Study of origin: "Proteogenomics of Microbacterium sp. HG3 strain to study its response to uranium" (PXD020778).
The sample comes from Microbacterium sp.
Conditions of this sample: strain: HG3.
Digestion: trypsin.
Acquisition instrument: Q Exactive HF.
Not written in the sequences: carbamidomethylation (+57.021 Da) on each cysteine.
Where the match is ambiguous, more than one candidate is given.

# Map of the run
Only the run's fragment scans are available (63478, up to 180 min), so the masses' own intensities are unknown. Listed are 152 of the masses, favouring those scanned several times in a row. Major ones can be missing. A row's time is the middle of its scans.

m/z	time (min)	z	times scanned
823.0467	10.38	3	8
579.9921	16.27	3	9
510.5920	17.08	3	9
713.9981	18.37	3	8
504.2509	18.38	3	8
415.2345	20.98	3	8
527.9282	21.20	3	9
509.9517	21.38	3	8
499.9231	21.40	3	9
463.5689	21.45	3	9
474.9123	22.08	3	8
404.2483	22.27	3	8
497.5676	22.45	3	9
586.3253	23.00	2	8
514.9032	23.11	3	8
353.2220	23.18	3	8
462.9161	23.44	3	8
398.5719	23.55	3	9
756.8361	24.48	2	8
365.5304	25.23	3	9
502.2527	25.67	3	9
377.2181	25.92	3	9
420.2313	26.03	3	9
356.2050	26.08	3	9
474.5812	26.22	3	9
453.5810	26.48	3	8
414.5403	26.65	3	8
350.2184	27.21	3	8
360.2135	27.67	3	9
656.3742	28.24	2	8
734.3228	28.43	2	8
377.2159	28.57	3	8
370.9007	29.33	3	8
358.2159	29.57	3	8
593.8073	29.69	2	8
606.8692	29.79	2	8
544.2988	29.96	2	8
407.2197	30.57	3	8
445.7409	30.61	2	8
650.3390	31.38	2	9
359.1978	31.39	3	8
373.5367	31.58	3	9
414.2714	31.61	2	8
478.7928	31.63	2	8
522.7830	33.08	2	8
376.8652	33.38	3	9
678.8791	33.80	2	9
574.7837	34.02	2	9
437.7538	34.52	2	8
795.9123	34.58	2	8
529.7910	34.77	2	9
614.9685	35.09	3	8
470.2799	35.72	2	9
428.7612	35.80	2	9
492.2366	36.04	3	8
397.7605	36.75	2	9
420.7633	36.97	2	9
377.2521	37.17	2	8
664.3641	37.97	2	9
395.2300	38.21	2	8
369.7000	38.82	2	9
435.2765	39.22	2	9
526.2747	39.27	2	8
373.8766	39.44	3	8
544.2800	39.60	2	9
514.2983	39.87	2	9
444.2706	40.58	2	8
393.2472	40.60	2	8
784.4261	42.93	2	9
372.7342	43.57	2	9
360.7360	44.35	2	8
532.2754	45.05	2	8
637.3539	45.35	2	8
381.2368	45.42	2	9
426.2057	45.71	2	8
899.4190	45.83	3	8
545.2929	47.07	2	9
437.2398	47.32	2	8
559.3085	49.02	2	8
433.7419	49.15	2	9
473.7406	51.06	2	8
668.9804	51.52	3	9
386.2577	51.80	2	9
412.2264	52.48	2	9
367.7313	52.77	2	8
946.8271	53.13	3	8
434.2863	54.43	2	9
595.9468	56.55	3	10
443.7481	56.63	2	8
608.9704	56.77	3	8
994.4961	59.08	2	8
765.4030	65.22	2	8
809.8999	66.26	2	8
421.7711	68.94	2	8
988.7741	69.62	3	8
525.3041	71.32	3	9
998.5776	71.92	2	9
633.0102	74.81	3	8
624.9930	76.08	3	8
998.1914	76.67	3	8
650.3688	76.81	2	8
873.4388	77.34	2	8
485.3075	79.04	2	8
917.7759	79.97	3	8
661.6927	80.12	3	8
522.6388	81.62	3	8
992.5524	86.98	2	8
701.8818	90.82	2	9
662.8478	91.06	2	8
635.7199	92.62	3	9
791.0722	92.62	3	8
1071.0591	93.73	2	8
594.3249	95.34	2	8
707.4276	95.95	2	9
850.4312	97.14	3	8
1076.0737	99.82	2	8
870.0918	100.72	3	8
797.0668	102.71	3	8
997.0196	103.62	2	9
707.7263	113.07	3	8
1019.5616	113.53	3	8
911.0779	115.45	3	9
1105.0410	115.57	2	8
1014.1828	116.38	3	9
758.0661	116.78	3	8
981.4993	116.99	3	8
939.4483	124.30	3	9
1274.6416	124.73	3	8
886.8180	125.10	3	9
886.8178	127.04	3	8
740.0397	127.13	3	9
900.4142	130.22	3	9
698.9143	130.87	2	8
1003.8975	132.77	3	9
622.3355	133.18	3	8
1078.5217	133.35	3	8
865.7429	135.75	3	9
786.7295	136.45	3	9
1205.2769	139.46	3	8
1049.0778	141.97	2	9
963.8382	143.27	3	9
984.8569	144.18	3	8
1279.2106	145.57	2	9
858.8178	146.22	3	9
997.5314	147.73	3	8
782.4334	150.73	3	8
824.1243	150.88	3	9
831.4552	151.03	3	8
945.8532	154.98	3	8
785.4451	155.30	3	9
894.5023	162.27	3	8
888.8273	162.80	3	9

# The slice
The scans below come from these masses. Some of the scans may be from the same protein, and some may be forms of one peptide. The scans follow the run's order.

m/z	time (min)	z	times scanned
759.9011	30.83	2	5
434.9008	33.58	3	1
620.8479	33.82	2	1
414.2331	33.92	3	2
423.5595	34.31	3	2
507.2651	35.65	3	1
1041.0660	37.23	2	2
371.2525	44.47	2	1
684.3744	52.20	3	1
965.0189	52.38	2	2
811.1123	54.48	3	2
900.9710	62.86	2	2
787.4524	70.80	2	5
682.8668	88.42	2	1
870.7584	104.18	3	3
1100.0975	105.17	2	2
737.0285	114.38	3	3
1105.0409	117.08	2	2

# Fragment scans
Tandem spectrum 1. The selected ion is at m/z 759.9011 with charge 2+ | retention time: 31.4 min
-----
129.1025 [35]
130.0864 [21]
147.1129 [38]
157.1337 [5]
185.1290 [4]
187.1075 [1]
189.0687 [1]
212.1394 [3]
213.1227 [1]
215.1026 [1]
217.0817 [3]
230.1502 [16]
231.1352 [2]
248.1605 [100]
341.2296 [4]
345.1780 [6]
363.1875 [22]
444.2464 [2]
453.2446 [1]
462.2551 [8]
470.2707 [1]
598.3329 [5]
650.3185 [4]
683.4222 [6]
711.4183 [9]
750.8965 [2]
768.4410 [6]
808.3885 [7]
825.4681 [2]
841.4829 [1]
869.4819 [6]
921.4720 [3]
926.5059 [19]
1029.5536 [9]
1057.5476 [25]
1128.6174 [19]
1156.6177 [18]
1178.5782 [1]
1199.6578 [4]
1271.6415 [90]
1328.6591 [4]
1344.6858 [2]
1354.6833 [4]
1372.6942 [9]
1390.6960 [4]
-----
Matched peaks: 147.1129 (y1); 248.1605 (y2); 363.1875 (y3); 462.2551 (y4); 650.3185 (y6); 808.3885 (y8); 921.4720 (y9); 1178.5782 (y11); 185.1290 (b2); 341.2296 (b3); 470.2707 (b4); 598.3329 (b5); 711.4183 (b6); 768.4410 (b7); 869.4819 (b8); 926.5059 (b9); 1057.5476 (b10); 1156.6177 (b11); 1271.6415 (b12); 1372.6942 (b13); 129.1025 (y1-H2O); 130.0864 (y1-NH3); 230.1502 (y2-H2O); 231.1352 (y2-NH3); 345.1780 (y3-H2O); 444.2464 (y4-H2O); 453.2446 (b4-NH3); 1354.6833 (b13-H2O); 157.1337 (a2); 683.4222 (a6); 1029.5536 (a10); 1128.6174 (a11); 750.8965 (precursor-H2O++); 187.1075 (int. VD-CO); 189.0687 (int. GM); 215.1026 (int. VD); 217.0817 (int. DT)
Peptide call: ALREQLGTGMVDTK, 0.99

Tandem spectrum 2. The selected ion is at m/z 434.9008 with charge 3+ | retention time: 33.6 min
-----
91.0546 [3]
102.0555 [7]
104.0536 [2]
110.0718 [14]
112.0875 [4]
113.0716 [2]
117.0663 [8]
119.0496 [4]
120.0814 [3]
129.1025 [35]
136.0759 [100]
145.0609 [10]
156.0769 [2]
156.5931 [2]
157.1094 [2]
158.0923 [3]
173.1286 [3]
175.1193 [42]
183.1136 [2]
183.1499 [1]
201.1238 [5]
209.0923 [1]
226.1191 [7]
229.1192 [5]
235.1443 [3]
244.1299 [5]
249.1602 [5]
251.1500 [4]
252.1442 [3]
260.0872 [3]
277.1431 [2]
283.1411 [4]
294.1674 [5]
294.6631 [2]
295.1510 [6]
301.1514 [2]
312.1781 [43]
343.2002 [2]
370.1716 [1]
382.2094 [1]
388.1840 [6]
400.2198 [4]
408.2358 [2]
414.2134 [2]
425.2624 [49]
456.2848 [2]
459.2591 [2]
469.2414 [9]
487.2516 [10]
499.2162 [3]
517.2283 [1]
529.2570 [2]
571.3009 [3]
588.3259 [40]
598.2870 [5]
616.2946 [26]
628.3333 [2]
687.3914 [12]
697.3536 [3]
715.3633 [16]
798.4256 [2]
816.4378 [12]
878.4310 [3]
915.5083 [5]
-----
Matched peaks: 175.1193 (y1); 312.1781 (y2); 156.5931 (y2++); 425.2624 (y3); 588.3259 (y4); 294.6631 (y4++); 687.3914 (y5); 816.4378 (y6); 915.5083 (y7); 145.0609 (b2); 260.0872 (b3); 388.1840 (b4); 487.2516 (b5); 244.1299 (b5++); 616.2946 (b6); 715.3633 (b7); 878.4310 (b8); 157.1094 (y1-H2O); 158.0923 (y1-NH3); 294.1674 (y2-H2O); 295.1510 (y2-NH3); 408.2358 (y3-NH3); 571.3009 (y4-NH3); 798.4256 (y6-H2O); 370.1716 (b4-H2O); 469.2414 (b5-H2O); 598.2870 (b6-H2O); 697.3536 (b7-H2O); 117.0663 (a2); 459.2591 (a5); 201.1238 (int. VE-CO); 229.1192 (int. VE); 251.1500 (int. LH); 301.1514 (int. GDK); 343.2002 (int. DKV); 400.2198 (int. GDKV); 414.2134 (int. YLH); 456.2848 (int. KVEV); 102.0555 (E immonium); 110.0718 (H immonium); 112.0875 (R-NH3 immonium); 136.0759 (Y immonium)
Peptide call: SGDKVEVYLHR, 0.99

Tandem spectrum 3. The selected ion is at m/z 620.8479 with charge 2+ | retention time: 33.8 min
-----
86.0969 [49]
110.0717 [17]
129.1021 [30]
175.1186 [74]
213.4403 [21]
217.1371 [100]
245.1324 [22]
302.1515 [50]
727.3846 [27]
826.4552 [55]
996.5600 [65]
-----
Matched peaks: 175.1186 (y1); 727.3846 (y7); 826.4552 (y8); 996.5600 (y10); 245.1324 (b2); 302.1515 (b3); 217.1371 (a2); 86.0969 (L/I immonium); 110.0717 (H immonium)
Peptide call: MIGIVAVSHSAR, 0.90

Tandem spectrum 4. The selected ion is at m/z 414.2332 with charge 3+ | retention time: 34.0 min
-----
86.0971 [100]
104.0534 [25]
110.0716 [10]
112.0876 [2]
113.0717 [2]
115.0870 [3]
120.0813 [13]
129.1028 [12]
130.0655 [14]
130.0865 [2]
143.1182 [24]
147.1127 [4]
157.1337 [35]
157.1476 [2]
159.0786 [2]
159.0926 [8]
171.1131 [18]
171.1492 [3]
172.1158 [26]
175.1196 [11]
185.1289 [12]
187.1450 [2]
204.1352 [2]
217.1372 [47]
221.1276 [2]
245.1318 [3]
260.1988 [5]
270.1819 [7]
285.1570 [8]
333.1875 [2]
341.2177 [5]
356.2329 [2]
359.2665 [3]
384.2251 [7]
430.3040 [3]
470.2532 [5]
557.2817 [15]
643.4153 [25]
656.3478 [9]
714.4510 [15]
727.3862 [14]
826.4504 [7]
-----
The same neutral mass as scan 3, at another charge and at about the same time. Recurring here: that scan's b2, y1, y7 and y8.
Matched peaks: 175.1196 (y1); 333.1875 (y3); 470.2532 (y4); 557.2817 (y5); 656.3478 (y6); 727.3862 (y7); 826.4504 (y8); 245.1318 (b2); 217.1372 (a2); 143.1182 (int. IG-CO); 159.0786 (int. SA); 171.1131 (int. IG); 270.1819 (int. GIV); 341.2177 (int. GIVA); 86.0971 (L/I immonium); 104.0534 (M immonium); 110.0716 (H immonium); 112.0876 (R-NH3 immonium)
Peptide call: MIGIVAVSHSAR, 0.99

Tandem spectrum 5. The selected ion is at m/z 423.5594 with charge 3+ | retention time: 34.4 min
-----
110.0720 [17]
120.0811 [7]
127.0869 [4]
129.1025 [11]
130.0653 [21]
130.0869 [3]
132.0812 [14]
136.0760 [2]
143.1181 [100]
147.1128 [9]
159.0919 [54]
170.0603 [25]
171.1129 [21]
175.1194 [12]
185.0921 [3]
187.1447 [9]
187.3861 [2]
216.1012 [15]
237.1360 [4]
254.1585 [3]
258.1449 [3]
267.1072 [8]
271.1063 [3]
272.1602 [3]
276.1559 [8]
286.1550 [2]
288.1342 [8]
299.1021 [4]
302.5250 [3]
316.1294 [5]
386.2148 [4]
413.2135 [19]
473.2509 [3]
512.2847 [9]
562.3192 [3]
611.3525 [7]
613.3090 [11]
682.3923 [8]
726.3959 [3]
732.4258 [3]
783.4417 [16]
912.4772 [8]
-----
Matched peaks: 147.1128 (y1); 276.1559 (y2); 413.2135 (y3); 512.2847 (y4); 611.3525 (y5); 682.3923 (y6); 783.4417 (y7); 912.4772 (y8); 171.1129 (b2); 129.1025 (y1-H2O); 130.0869 (y1-NH3); 258.1449 (y2-H2O); 143.1181 (a2); 237.1360 (int. VH); 267.1072 (int. HE); 272.1602 (int. TAV); 286.1550 (int. VW); 288.1342 (int. WE-CO); 316.1294 (int. WE); 110.0720 (H immonium); 159.0919 (W immonium)
Peptide call: AVWETAVVHEK, 0.99
Further peaks fit a co-eluting peptide: RPFPDLASPNR, charge 3, m/z 423.89; its peaks: 175.1194 (y1); 386.2148 (y3); 473.2509 (y4); 613.3090 (b5); 726.3959 (b6)

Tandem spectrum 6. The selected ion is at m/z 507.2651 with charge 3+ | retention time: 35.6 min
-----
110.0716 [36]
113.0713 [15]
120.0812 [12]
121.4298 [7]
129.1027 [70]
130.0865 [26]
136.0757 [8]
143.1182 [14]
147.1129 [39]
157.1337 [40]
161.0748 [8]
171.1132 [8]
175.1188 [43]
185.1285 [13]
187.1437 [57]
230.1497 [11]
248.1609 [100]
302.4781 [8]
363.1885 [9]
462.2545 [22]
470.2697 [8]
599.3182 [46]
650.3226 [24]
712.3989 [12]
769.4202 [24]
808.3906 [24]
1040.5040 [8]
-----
Relative to scan 1, this peptide measures about 0.99 Da heavier. Recurring here: scan 1's b2, b4, y1, y2, y3, y4, y6 and y8. Shifted by that mass: that scan's b5 to 599.3182, b6 to 712.3989, b7 to 769.4202.
Matched peaks: 147.1129 (y1); 248.1609 (y2); 363.1885 (y3); 462.2545 (y4); 650.3226 (y6); 808.3906 (y8); 185.1285 (b2); 470.2697 (b4); 599.3182 (b5); 712.3989 (b6); 769.4202 (b7); 129.1027 (y1-H2O); 130.0865 (y1-NH3); 230.1497 (y2-H2O); 1040.5040 (b10-H2O); 157.1337 (a2); 143.1182 (int. LG-CO); 171.1132 (int. LG)
Peptide call: ALREQ[+0.9840]LGTGMVDTK, 0.98

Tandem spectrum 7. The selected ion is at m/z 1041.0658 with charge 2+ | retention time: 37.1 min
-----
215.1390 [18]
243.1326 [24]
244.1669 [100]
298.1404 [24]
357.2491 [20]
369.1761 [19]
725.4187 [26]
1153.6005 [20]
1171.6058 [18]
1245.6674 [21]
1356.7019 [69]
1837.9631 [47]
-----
Matched peaks: 244.1669 (y2); 357.2491 (y3); 725.4187 (y7); 1153.6005 (y11); 243.1326 (b2); 1171.6058 (b10); 1356.7019 (b12); 1837.9631 (b17); 215.1390 (a2); 298.1404 (int. PEA); 369.1761 (int. PEAA)
Peptide call: EIVTEISRNEGKPEAALPK, 0.90

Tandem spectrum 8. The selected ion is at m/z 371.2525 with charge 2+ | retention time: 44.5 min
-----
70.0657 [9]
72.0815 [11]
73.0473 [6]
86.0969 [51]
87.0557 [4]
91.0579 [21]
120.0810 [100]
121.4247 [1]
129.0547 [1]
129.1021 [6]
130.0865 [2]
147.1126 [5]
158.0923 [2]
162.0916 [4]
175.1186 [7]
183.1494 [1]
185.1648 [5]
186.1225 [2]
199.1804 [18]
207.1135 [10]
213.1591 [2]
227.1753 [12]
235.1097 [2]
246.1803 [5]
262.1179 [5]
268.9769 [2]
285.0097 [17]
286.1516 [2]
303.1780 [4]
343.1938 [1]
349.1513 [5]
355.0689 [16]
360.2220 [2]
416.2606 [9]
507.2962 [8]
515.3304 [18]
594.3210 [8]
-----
Matched peaks: 175.1186 (y1); 303.1780 (y3); 416.2606 (y4); 515.3304 (y5); 227.1753 (b2); 158.0923 (y1-NH3); 286.1516 (y3-NH3); 199.1804 (a2); 72.0815 (V immonium); 86.0969 (L/I immonium)
Peptide call: LLVLGAR, 0.95

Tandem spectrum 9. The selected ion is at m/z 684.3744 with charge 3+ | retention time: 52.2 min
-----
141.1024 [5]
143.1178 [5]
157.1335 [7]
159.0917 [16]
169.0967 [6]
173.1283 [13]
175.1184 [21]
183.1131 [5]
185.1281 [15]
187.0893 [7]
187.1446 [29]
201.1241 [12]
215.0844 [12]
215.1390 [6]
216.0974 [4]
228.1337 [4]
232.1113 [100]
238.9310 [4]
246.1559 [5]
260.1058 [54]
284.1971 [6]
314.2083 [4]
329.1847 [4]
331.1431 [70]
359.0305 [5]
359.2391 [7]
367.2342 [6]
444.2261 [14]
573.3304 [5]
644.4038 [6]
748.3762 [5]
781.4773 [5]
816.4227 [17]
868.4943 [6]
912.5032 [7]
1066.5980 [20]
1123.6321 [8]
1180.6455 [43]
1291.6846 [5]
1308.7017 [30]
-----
Matched peaks: 175.1184 (y1); 246.1559 (y2); 359.2391 (y3); 644.4038 (y6); 868.4943 (y8); 1066.5980 (y10); 1180.6455 (y12); 1308.7017 (y13); 260.1058 (b2); 331.1431 (b3); 444.2261 (b4); 1291.6846 (y13-NH3); 232.1113 (a2); 157.1335 (int. AL-CO); 173.1283 (int. VT-CO); 183.1131 (int. VT-H2O); 185.1281 (int. AL); 201.1241 (int. VT); 228.1337 (int. VQ); 284.1971 (int. VAL); 314.2083 (int. LVT)
Peptide call: CVALVTVQGGPTSHTAIIAR, 0.99

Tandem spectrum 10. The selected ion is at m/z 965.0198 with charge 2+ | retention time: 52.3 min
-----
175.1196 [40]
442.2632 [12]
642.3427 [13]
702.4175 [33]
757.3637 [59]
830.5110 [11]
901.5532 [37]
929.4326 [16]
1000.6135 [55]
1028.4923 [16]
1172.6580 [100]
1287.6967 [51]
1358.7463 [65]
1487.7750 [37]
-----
Matched peaks: 175.1196 (y1); 702.4175 (y6); 830.5110 (y7); 901.5532 (y8); 1000.6135 (y9); 1172.6580 (y11); 1287.6967 (y12); 1358.7463 (y13); 1487.7750 (y14); 442.2632 (b4); 642.3427 (b6); 757.3637 (b7); 929.4326 (b9); 1028.4923 (b10)
Peptide call: KALEEADGDVAKATEILR, 0.99

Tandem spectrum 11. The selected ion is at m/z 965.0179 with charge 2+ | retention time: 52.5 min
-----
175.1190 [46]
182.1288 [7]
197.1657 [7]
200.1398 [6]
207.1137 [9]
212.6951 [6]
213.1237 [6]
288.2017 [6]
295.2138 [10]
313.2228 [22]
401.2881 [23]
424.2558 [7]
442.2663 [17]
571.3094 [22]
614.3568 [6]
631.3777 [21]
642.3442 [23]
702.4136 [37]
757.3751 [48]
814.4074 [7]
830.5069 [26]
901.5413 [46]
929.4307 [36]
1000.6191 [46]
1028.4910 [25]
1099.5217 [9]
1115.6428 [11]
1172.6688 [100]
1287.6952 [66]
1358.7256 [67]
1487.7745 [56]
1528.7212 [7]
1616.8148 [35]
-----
Same precursor as scan 10 and at about the same time. The peaks in common include scan 10's y6, y7, y8, y9, y11, y12, y13 and y14.
Matched peaks: 175.1190 (y1); 288.2017 (y2); 401.2881 (y3); 631.3777 (y5); 702.4136 (y6); 830.5069 (y7); 901.5413 (y8); 1000.6191 (y9); 1115.6428 (y10); 1172.6688 (y11); 1287.6952 (y12); 1358.7256 (y13); 1487.7745 (y14); 1616.8148 (y15); 200.1398 (b2); 313.2228 (b3); 442.2663 (b4); 571.3094 (b5); 642.3442 (b6); 757.3751 (b7); 814.4074 (b8); 929.4307 (b9); 1028.4910 (b10); 1099.5217 (b11); 614.3568 (y5-NH3); 182.1288 (b2-H2O); 295.2138 (b3-H2O); 424.2558 (b4-H2O)
Peptide call: KALEEADGDVAKATEILR, 0.99

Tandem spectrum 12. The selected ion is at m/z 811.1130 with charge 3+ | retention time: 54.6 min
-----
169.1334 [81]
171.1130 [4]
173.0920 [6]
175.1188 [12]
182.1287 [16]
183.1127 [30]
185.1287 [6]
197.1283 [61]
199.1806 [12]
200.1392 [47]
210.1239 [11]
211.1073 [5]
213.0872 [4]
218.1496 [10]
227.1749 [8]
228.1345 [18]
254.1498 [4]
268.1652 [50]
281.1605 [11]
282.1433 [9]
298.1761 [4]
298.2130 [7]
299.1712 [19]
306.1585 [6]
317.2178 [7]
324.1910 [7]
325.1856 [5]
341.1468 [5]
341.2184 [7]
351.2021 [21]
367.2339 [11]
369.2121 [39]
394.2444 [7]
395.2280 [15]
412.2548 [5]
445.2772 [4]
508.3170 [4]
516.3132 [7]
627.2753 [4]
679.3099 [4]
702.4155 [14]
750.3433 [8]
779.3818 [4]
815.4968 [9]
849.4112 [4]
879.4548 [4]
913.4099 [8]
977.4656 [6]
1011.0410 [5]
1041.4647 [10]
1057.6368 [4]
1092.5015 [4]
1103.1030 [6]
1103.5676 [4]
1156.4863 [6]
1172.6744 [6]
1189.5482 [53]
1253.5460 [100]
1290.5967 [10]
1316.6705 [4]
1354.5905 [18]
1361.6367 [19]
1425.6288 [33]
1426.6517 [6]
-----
Matched peaks: 218.1496 (y2); 317.2178 (y3); 445.2772 (y4); 516.3132 (y5); 702.4155 (y7); 815.4968 (y8); 1057.6368 (y10); 228.1345 (b2); 299.1712 (b3); 412.2548 (b4); 210.1239 (b2-H2O); 211.1073 (b2-NH3); 281.1605 (b3-H2O); 282.1433 (b3-NH3); 394.2444 (b4-H2O); 395.2280 (b4-NH3); 508.3170 (b5-NH3); 879.4548 (b8-H2O); 200.1392 (a2); 298.2130 (int. ALL)
Peptide call: QVALLEQDYAKDNKLSVAQVAK, 0.99
Further peaks fit a co-eluting peptide: PVATPDQYAEM[+15.9949]LDR, charge 2, m/z 811.38; its peaks: 175.1188 (y1); 197.1283 (b2); 268.1652 (b3); 369.2121 (b4); 679.3099 (y5); 750.3433 (y6); 913.4099 (y7); 1041.4647 (y8); 1156.4863 (y9); 1253.5460 (y10); 1354.5905 (y11); 1425.6288 (y12)

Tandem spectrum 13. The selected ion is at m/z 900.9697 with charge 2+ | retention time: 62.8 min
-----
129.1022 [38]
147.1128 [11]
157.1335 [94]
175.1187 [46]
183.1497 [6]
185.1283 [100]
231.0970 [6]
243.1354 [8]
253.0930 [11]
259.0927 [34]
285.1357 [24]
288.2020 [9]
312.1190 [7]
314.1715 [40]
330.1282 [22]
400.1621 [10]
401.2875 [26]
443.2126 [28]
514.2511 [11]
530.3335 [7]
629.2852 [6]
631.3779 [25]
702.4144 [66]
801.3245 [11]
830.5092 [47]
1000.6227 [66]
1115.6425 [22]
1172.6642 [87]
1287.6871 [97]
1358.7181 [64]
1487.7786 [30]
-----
Compared with scan 11, this peptide measures about 128.10 Da lighter. Recurring here: that scan's y6, y7, y9, y10, y11, y12, y13 and y14. Shifted by that mass: scan 11's b3 to 185.1283 (b2 here), b4 to 314.1715 (b3 here), b5 to 443.2126 (b4 here), b6 to 514.2511 (b5 here), b7 to 629.2852 (b6 here).
Matched peaks: 175.1187 (y1); 288.2020 (y2); 401.2875 (y3); 530.3335 (y4); 631.3779 (y5); 702.4144 (y6); 830.5092 (y7); 1000.6227 (y9); 1115.6425 (y10); 1172.6642 (y11); 1287.6871 (y12); 1358.7181 (y13); 1487.7786 (y14); 185.1283 (b2); 314.1715 (b3); 443.2126 (b4); 514.2511 (b5); 629.2852 (b6); 801.3245 (b8); 157.1335 (a2); 231.0970 (int. TE); 243.1354 (int. LE); 259.0927 (int. EE); 312.1190 (int. EEA-H2O); 330.1282 (int. EEA)
Peptide call: ALEEADGDVAKATEILR, 0.99

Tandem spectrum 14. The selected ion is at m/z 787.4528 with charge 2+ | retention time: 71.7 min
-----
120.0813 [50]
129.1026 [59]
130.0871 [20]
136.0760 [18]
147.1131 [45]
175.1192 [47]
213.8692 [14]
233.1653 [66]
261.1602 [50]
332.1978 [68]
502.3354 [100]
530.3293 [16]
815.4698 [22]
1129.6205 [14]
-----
Matched peaks: 147.1131 (y1); 530.3293 (y6); 815.4698 (y9); 1129.6205 (y12); 261.1602 (b2); 332.1978 (b3); 129.1026 (y1-H2O); 130.0871 (y1-NH3); 233.1653 (a2); 120.0813 (F immonium)
Peptide call: FIALADKVADAAAAVK, 0.90

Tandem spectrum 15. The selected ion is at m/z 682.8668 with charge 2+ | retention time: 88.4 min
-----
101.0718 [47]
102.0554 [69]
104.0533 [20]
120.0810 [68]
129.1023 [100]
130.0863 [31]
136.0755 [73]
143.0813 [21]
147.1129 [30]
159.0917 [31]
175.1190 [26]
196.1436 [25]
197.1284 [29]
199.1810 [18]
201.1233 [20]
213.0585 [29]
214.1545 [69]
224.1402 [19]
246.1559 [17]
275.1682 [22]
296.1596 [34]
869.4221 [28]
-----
Matched peaks: none
Peptide call: no confident match

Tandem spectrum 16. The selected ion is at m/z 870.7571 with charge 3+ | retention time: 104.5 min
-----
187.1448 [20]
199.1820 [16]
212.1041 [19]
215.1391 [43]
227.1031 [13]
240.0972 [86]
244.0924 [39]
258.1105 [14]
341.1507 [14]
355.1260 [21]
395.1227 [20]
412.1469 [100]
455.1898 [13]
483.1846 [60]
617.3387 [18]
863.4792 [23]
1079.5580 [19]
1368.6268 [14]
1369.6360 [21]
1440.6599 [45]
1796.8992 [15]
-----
Matched peaks: 617.3387 (y5); 863.4792 (y7); 1079.5580 (y9); 1368.6268 (y11); 244.0924 (b2); 1369.6360 (y11 iso1)
Peptide call: ENDGSVTLLELACETDFVAKNER, 0.60

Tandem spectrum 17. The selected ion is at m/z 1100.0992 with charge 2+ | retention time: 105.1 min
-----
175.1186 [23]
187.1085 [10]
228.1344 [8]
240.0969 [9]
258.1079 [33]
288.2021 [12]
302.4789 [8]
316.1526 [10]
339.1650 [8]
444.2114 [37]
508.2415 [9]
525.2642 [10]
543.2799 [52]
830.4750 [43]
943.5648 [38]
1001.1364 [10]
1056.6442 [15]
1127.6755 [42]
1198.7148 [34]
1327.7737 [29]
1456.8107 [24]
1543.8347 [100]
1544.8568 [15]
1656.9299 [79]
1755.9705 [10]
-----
Matched peaks: 175.1186 (y1); 288.2021 (y2); 830.4750 (y7); 943.5648 (y8); 1056.6442 (y9); 1127.6755 (y10); 1198.7148 (y11); 1327.7737 (y12); 1456.8107 (y13); 1543.8347 (y14); 1656.9299 (y15); 1755.9705 (y16); 187.1085 (b2); 316.1526 (b3); 444.2114 (b4); 543.2799 (b5); 525.2642 (b5-H2O); 228.1344 (int. QV); 240.0969 (int. EQ-H2O); 258.1079 (int. EQ)
Peptide call: SVEQVISEEAAIIGEKVELR, 0.99

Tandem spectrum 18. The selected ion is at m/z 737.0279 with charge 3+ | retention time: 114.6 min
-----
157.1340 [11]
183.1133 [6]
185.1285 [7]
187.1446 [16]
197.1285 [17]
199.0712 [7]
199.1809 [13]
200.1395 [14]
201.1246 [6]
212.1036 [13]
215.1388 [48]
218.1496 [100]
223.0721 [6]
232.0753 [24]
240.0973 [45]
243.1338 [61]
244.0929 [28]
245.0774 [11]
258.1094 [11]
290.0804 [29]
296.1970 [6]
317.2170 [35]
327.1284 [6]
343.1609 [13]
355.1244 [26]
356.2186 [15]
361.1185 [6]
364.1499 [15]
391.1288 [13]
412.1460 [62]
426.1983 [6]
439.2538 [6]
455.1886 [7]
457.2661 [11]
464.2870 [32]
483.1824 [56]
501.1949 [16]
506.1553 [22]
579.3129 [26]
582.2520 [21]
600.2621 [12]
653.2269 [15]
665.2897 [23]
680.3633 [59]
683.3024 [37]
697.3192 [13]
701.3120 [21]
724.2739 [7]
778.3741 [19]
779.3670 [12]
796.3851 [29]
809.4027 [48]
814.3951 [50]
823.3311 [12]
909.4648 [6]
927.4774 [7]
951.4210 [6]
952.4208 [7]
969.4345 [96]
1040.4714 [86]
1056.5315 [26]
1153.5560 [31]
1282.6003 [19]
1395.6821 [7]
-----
Matched peaks: 218.1496 (y2); 317.2170 (y3); 464.2870 (y4); 579.3129 (y5); 680.3633 (y6); 809.4027 (y7); 969.4345 (y8); 1040.4714 (y9); 1153.5560 (y10); 1282.6003 (y11); 1395.6821 (y12); 258.1094 (b2); 501.1949 (b5); 600.2621 (b6); 701.3120 (b7); 814.3951 (b8); 927.4774 (b9); 1056.5315 (b10); 200.1395 (y2-H2O); 201.1246 (y2-NH3); 951.4210 (y8-H2O); 240.0973 (b2-H2O); 355.1244 (b3-H2O); 412.1460 (b4-H2O); 483.1824 (b5-H2O); 582.2520 (b6-H2O); 683.3024 (b7-H2O); 796.3851 (b8-H2O); 909.4648 (b9-H2O); 157.1340 (int. LA-CO); 185.1285 (int. LA); 187.1446 (int. TL-CO); 197.1285 (int. TL-H2O); 215.1388 (int. TL); 232.0753 (int. AC); 243.1338 (int. IE); 244.0929 (int. QD); 290.0804 (int. CE); 343.1609 (int. DGAV); 356.2186 (int. LIE); 361.1185 (int. ACE); 364.1499 (int. TDF); 391.1288 (int. CET); 457.2661 (int. TLIE); 506.1553 (int. CETD); 952.4208 (y8-H2O iso1)
Peptide call: EQDGAVTLIELACETDFVAK, 0.99

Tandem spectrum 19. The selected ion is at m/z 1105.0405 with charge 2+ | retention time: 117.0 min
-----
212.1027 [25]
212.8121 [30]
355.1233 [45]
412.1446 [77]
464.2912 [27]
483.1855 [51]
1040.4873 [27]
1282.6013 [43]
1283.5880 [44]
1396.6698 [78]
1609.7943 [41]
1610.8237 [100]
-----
Same neutral mass as scan 18, at another charge, but 2 min later. Shared peaks include that scan's y4, y9 and y11.
Matched peaks: 464.2912 (y4); 1040.4873 (y9); 1282.6013 (y11); 1609.7943 (y14); 355.1233 (b3-H2O); 412.1446 (b4-H2O); 483.1855 (b5-H2O)
Peptide call: EQDGAVTLIELACETDFVAK, 0.60

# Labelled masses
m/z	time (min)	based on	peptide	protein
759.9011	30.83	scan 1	ALREQLGTGMVDTK	tsf
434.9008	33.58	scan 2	SGDKVEVYLHR	tsf
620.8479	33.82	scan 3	MIGIVAVSHSAR	ptsP
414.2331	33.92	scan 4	MIGIVAVSHSAR	ptsP
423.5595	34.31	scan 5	AVWETAVVHEK	ptsP
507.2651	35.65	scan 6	ALREQ[+0.9840]LGTGMVDTK	tsf
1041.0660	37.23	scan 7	EIVTEISRNEGKPEAALPK	tsf
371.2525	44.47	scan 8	LLVLGAR	ptsP
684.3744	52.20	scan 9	CVALVTVQGGPTSHTAIIAR	-
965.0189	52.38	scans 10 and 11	KALEEADGDVAKATEILR	tsf
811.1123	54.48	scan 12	QVALLEQDYAKDNKLSVAQVAK	tsf
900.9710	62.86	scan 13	ALEEADGDVAKATEILR	tsf
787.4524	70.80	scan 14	FIALADKVADAAAAVK	tsf
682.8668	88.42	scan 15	unassigned	-
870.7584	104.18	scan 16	ENDGSVTLLELACETDFVAKNER (uncertain)	a variant or close relative of tsf, if the peptide is right
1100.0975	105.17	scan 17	SVEQVISEEAAIIGEKVELR	tsf
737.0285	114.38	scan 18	EQDGAVTLIELACETDFVAK	tsf
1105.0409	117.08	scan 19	EQDGAVTLIELACETDFVAK (uncertain)	tsf, if the peptide is right

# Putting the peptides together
- Scans 1, 2, 6, 7, 10, 11, 12, 13, 14, 17 and 18: 9 peptides of Translation elongation factor Ts (tsf, A0ACD4B1G6, Microbacterium maritypicum). These scans cover residues 11-42, 66-85, 89-104, 120-139, 145-155, 208-226 and 238-259 of its 275 residues. Scans 16 and 19 may belong here too.
- Scans 3, 4, 5 and 8: 3 peptides of Phosphocarrier protein HPr (ptsP, A0AAJ5VD68, Microbacterium maritypicum). These scans cover residues 1-12, 208-214 and 388-398 of its 838 residues.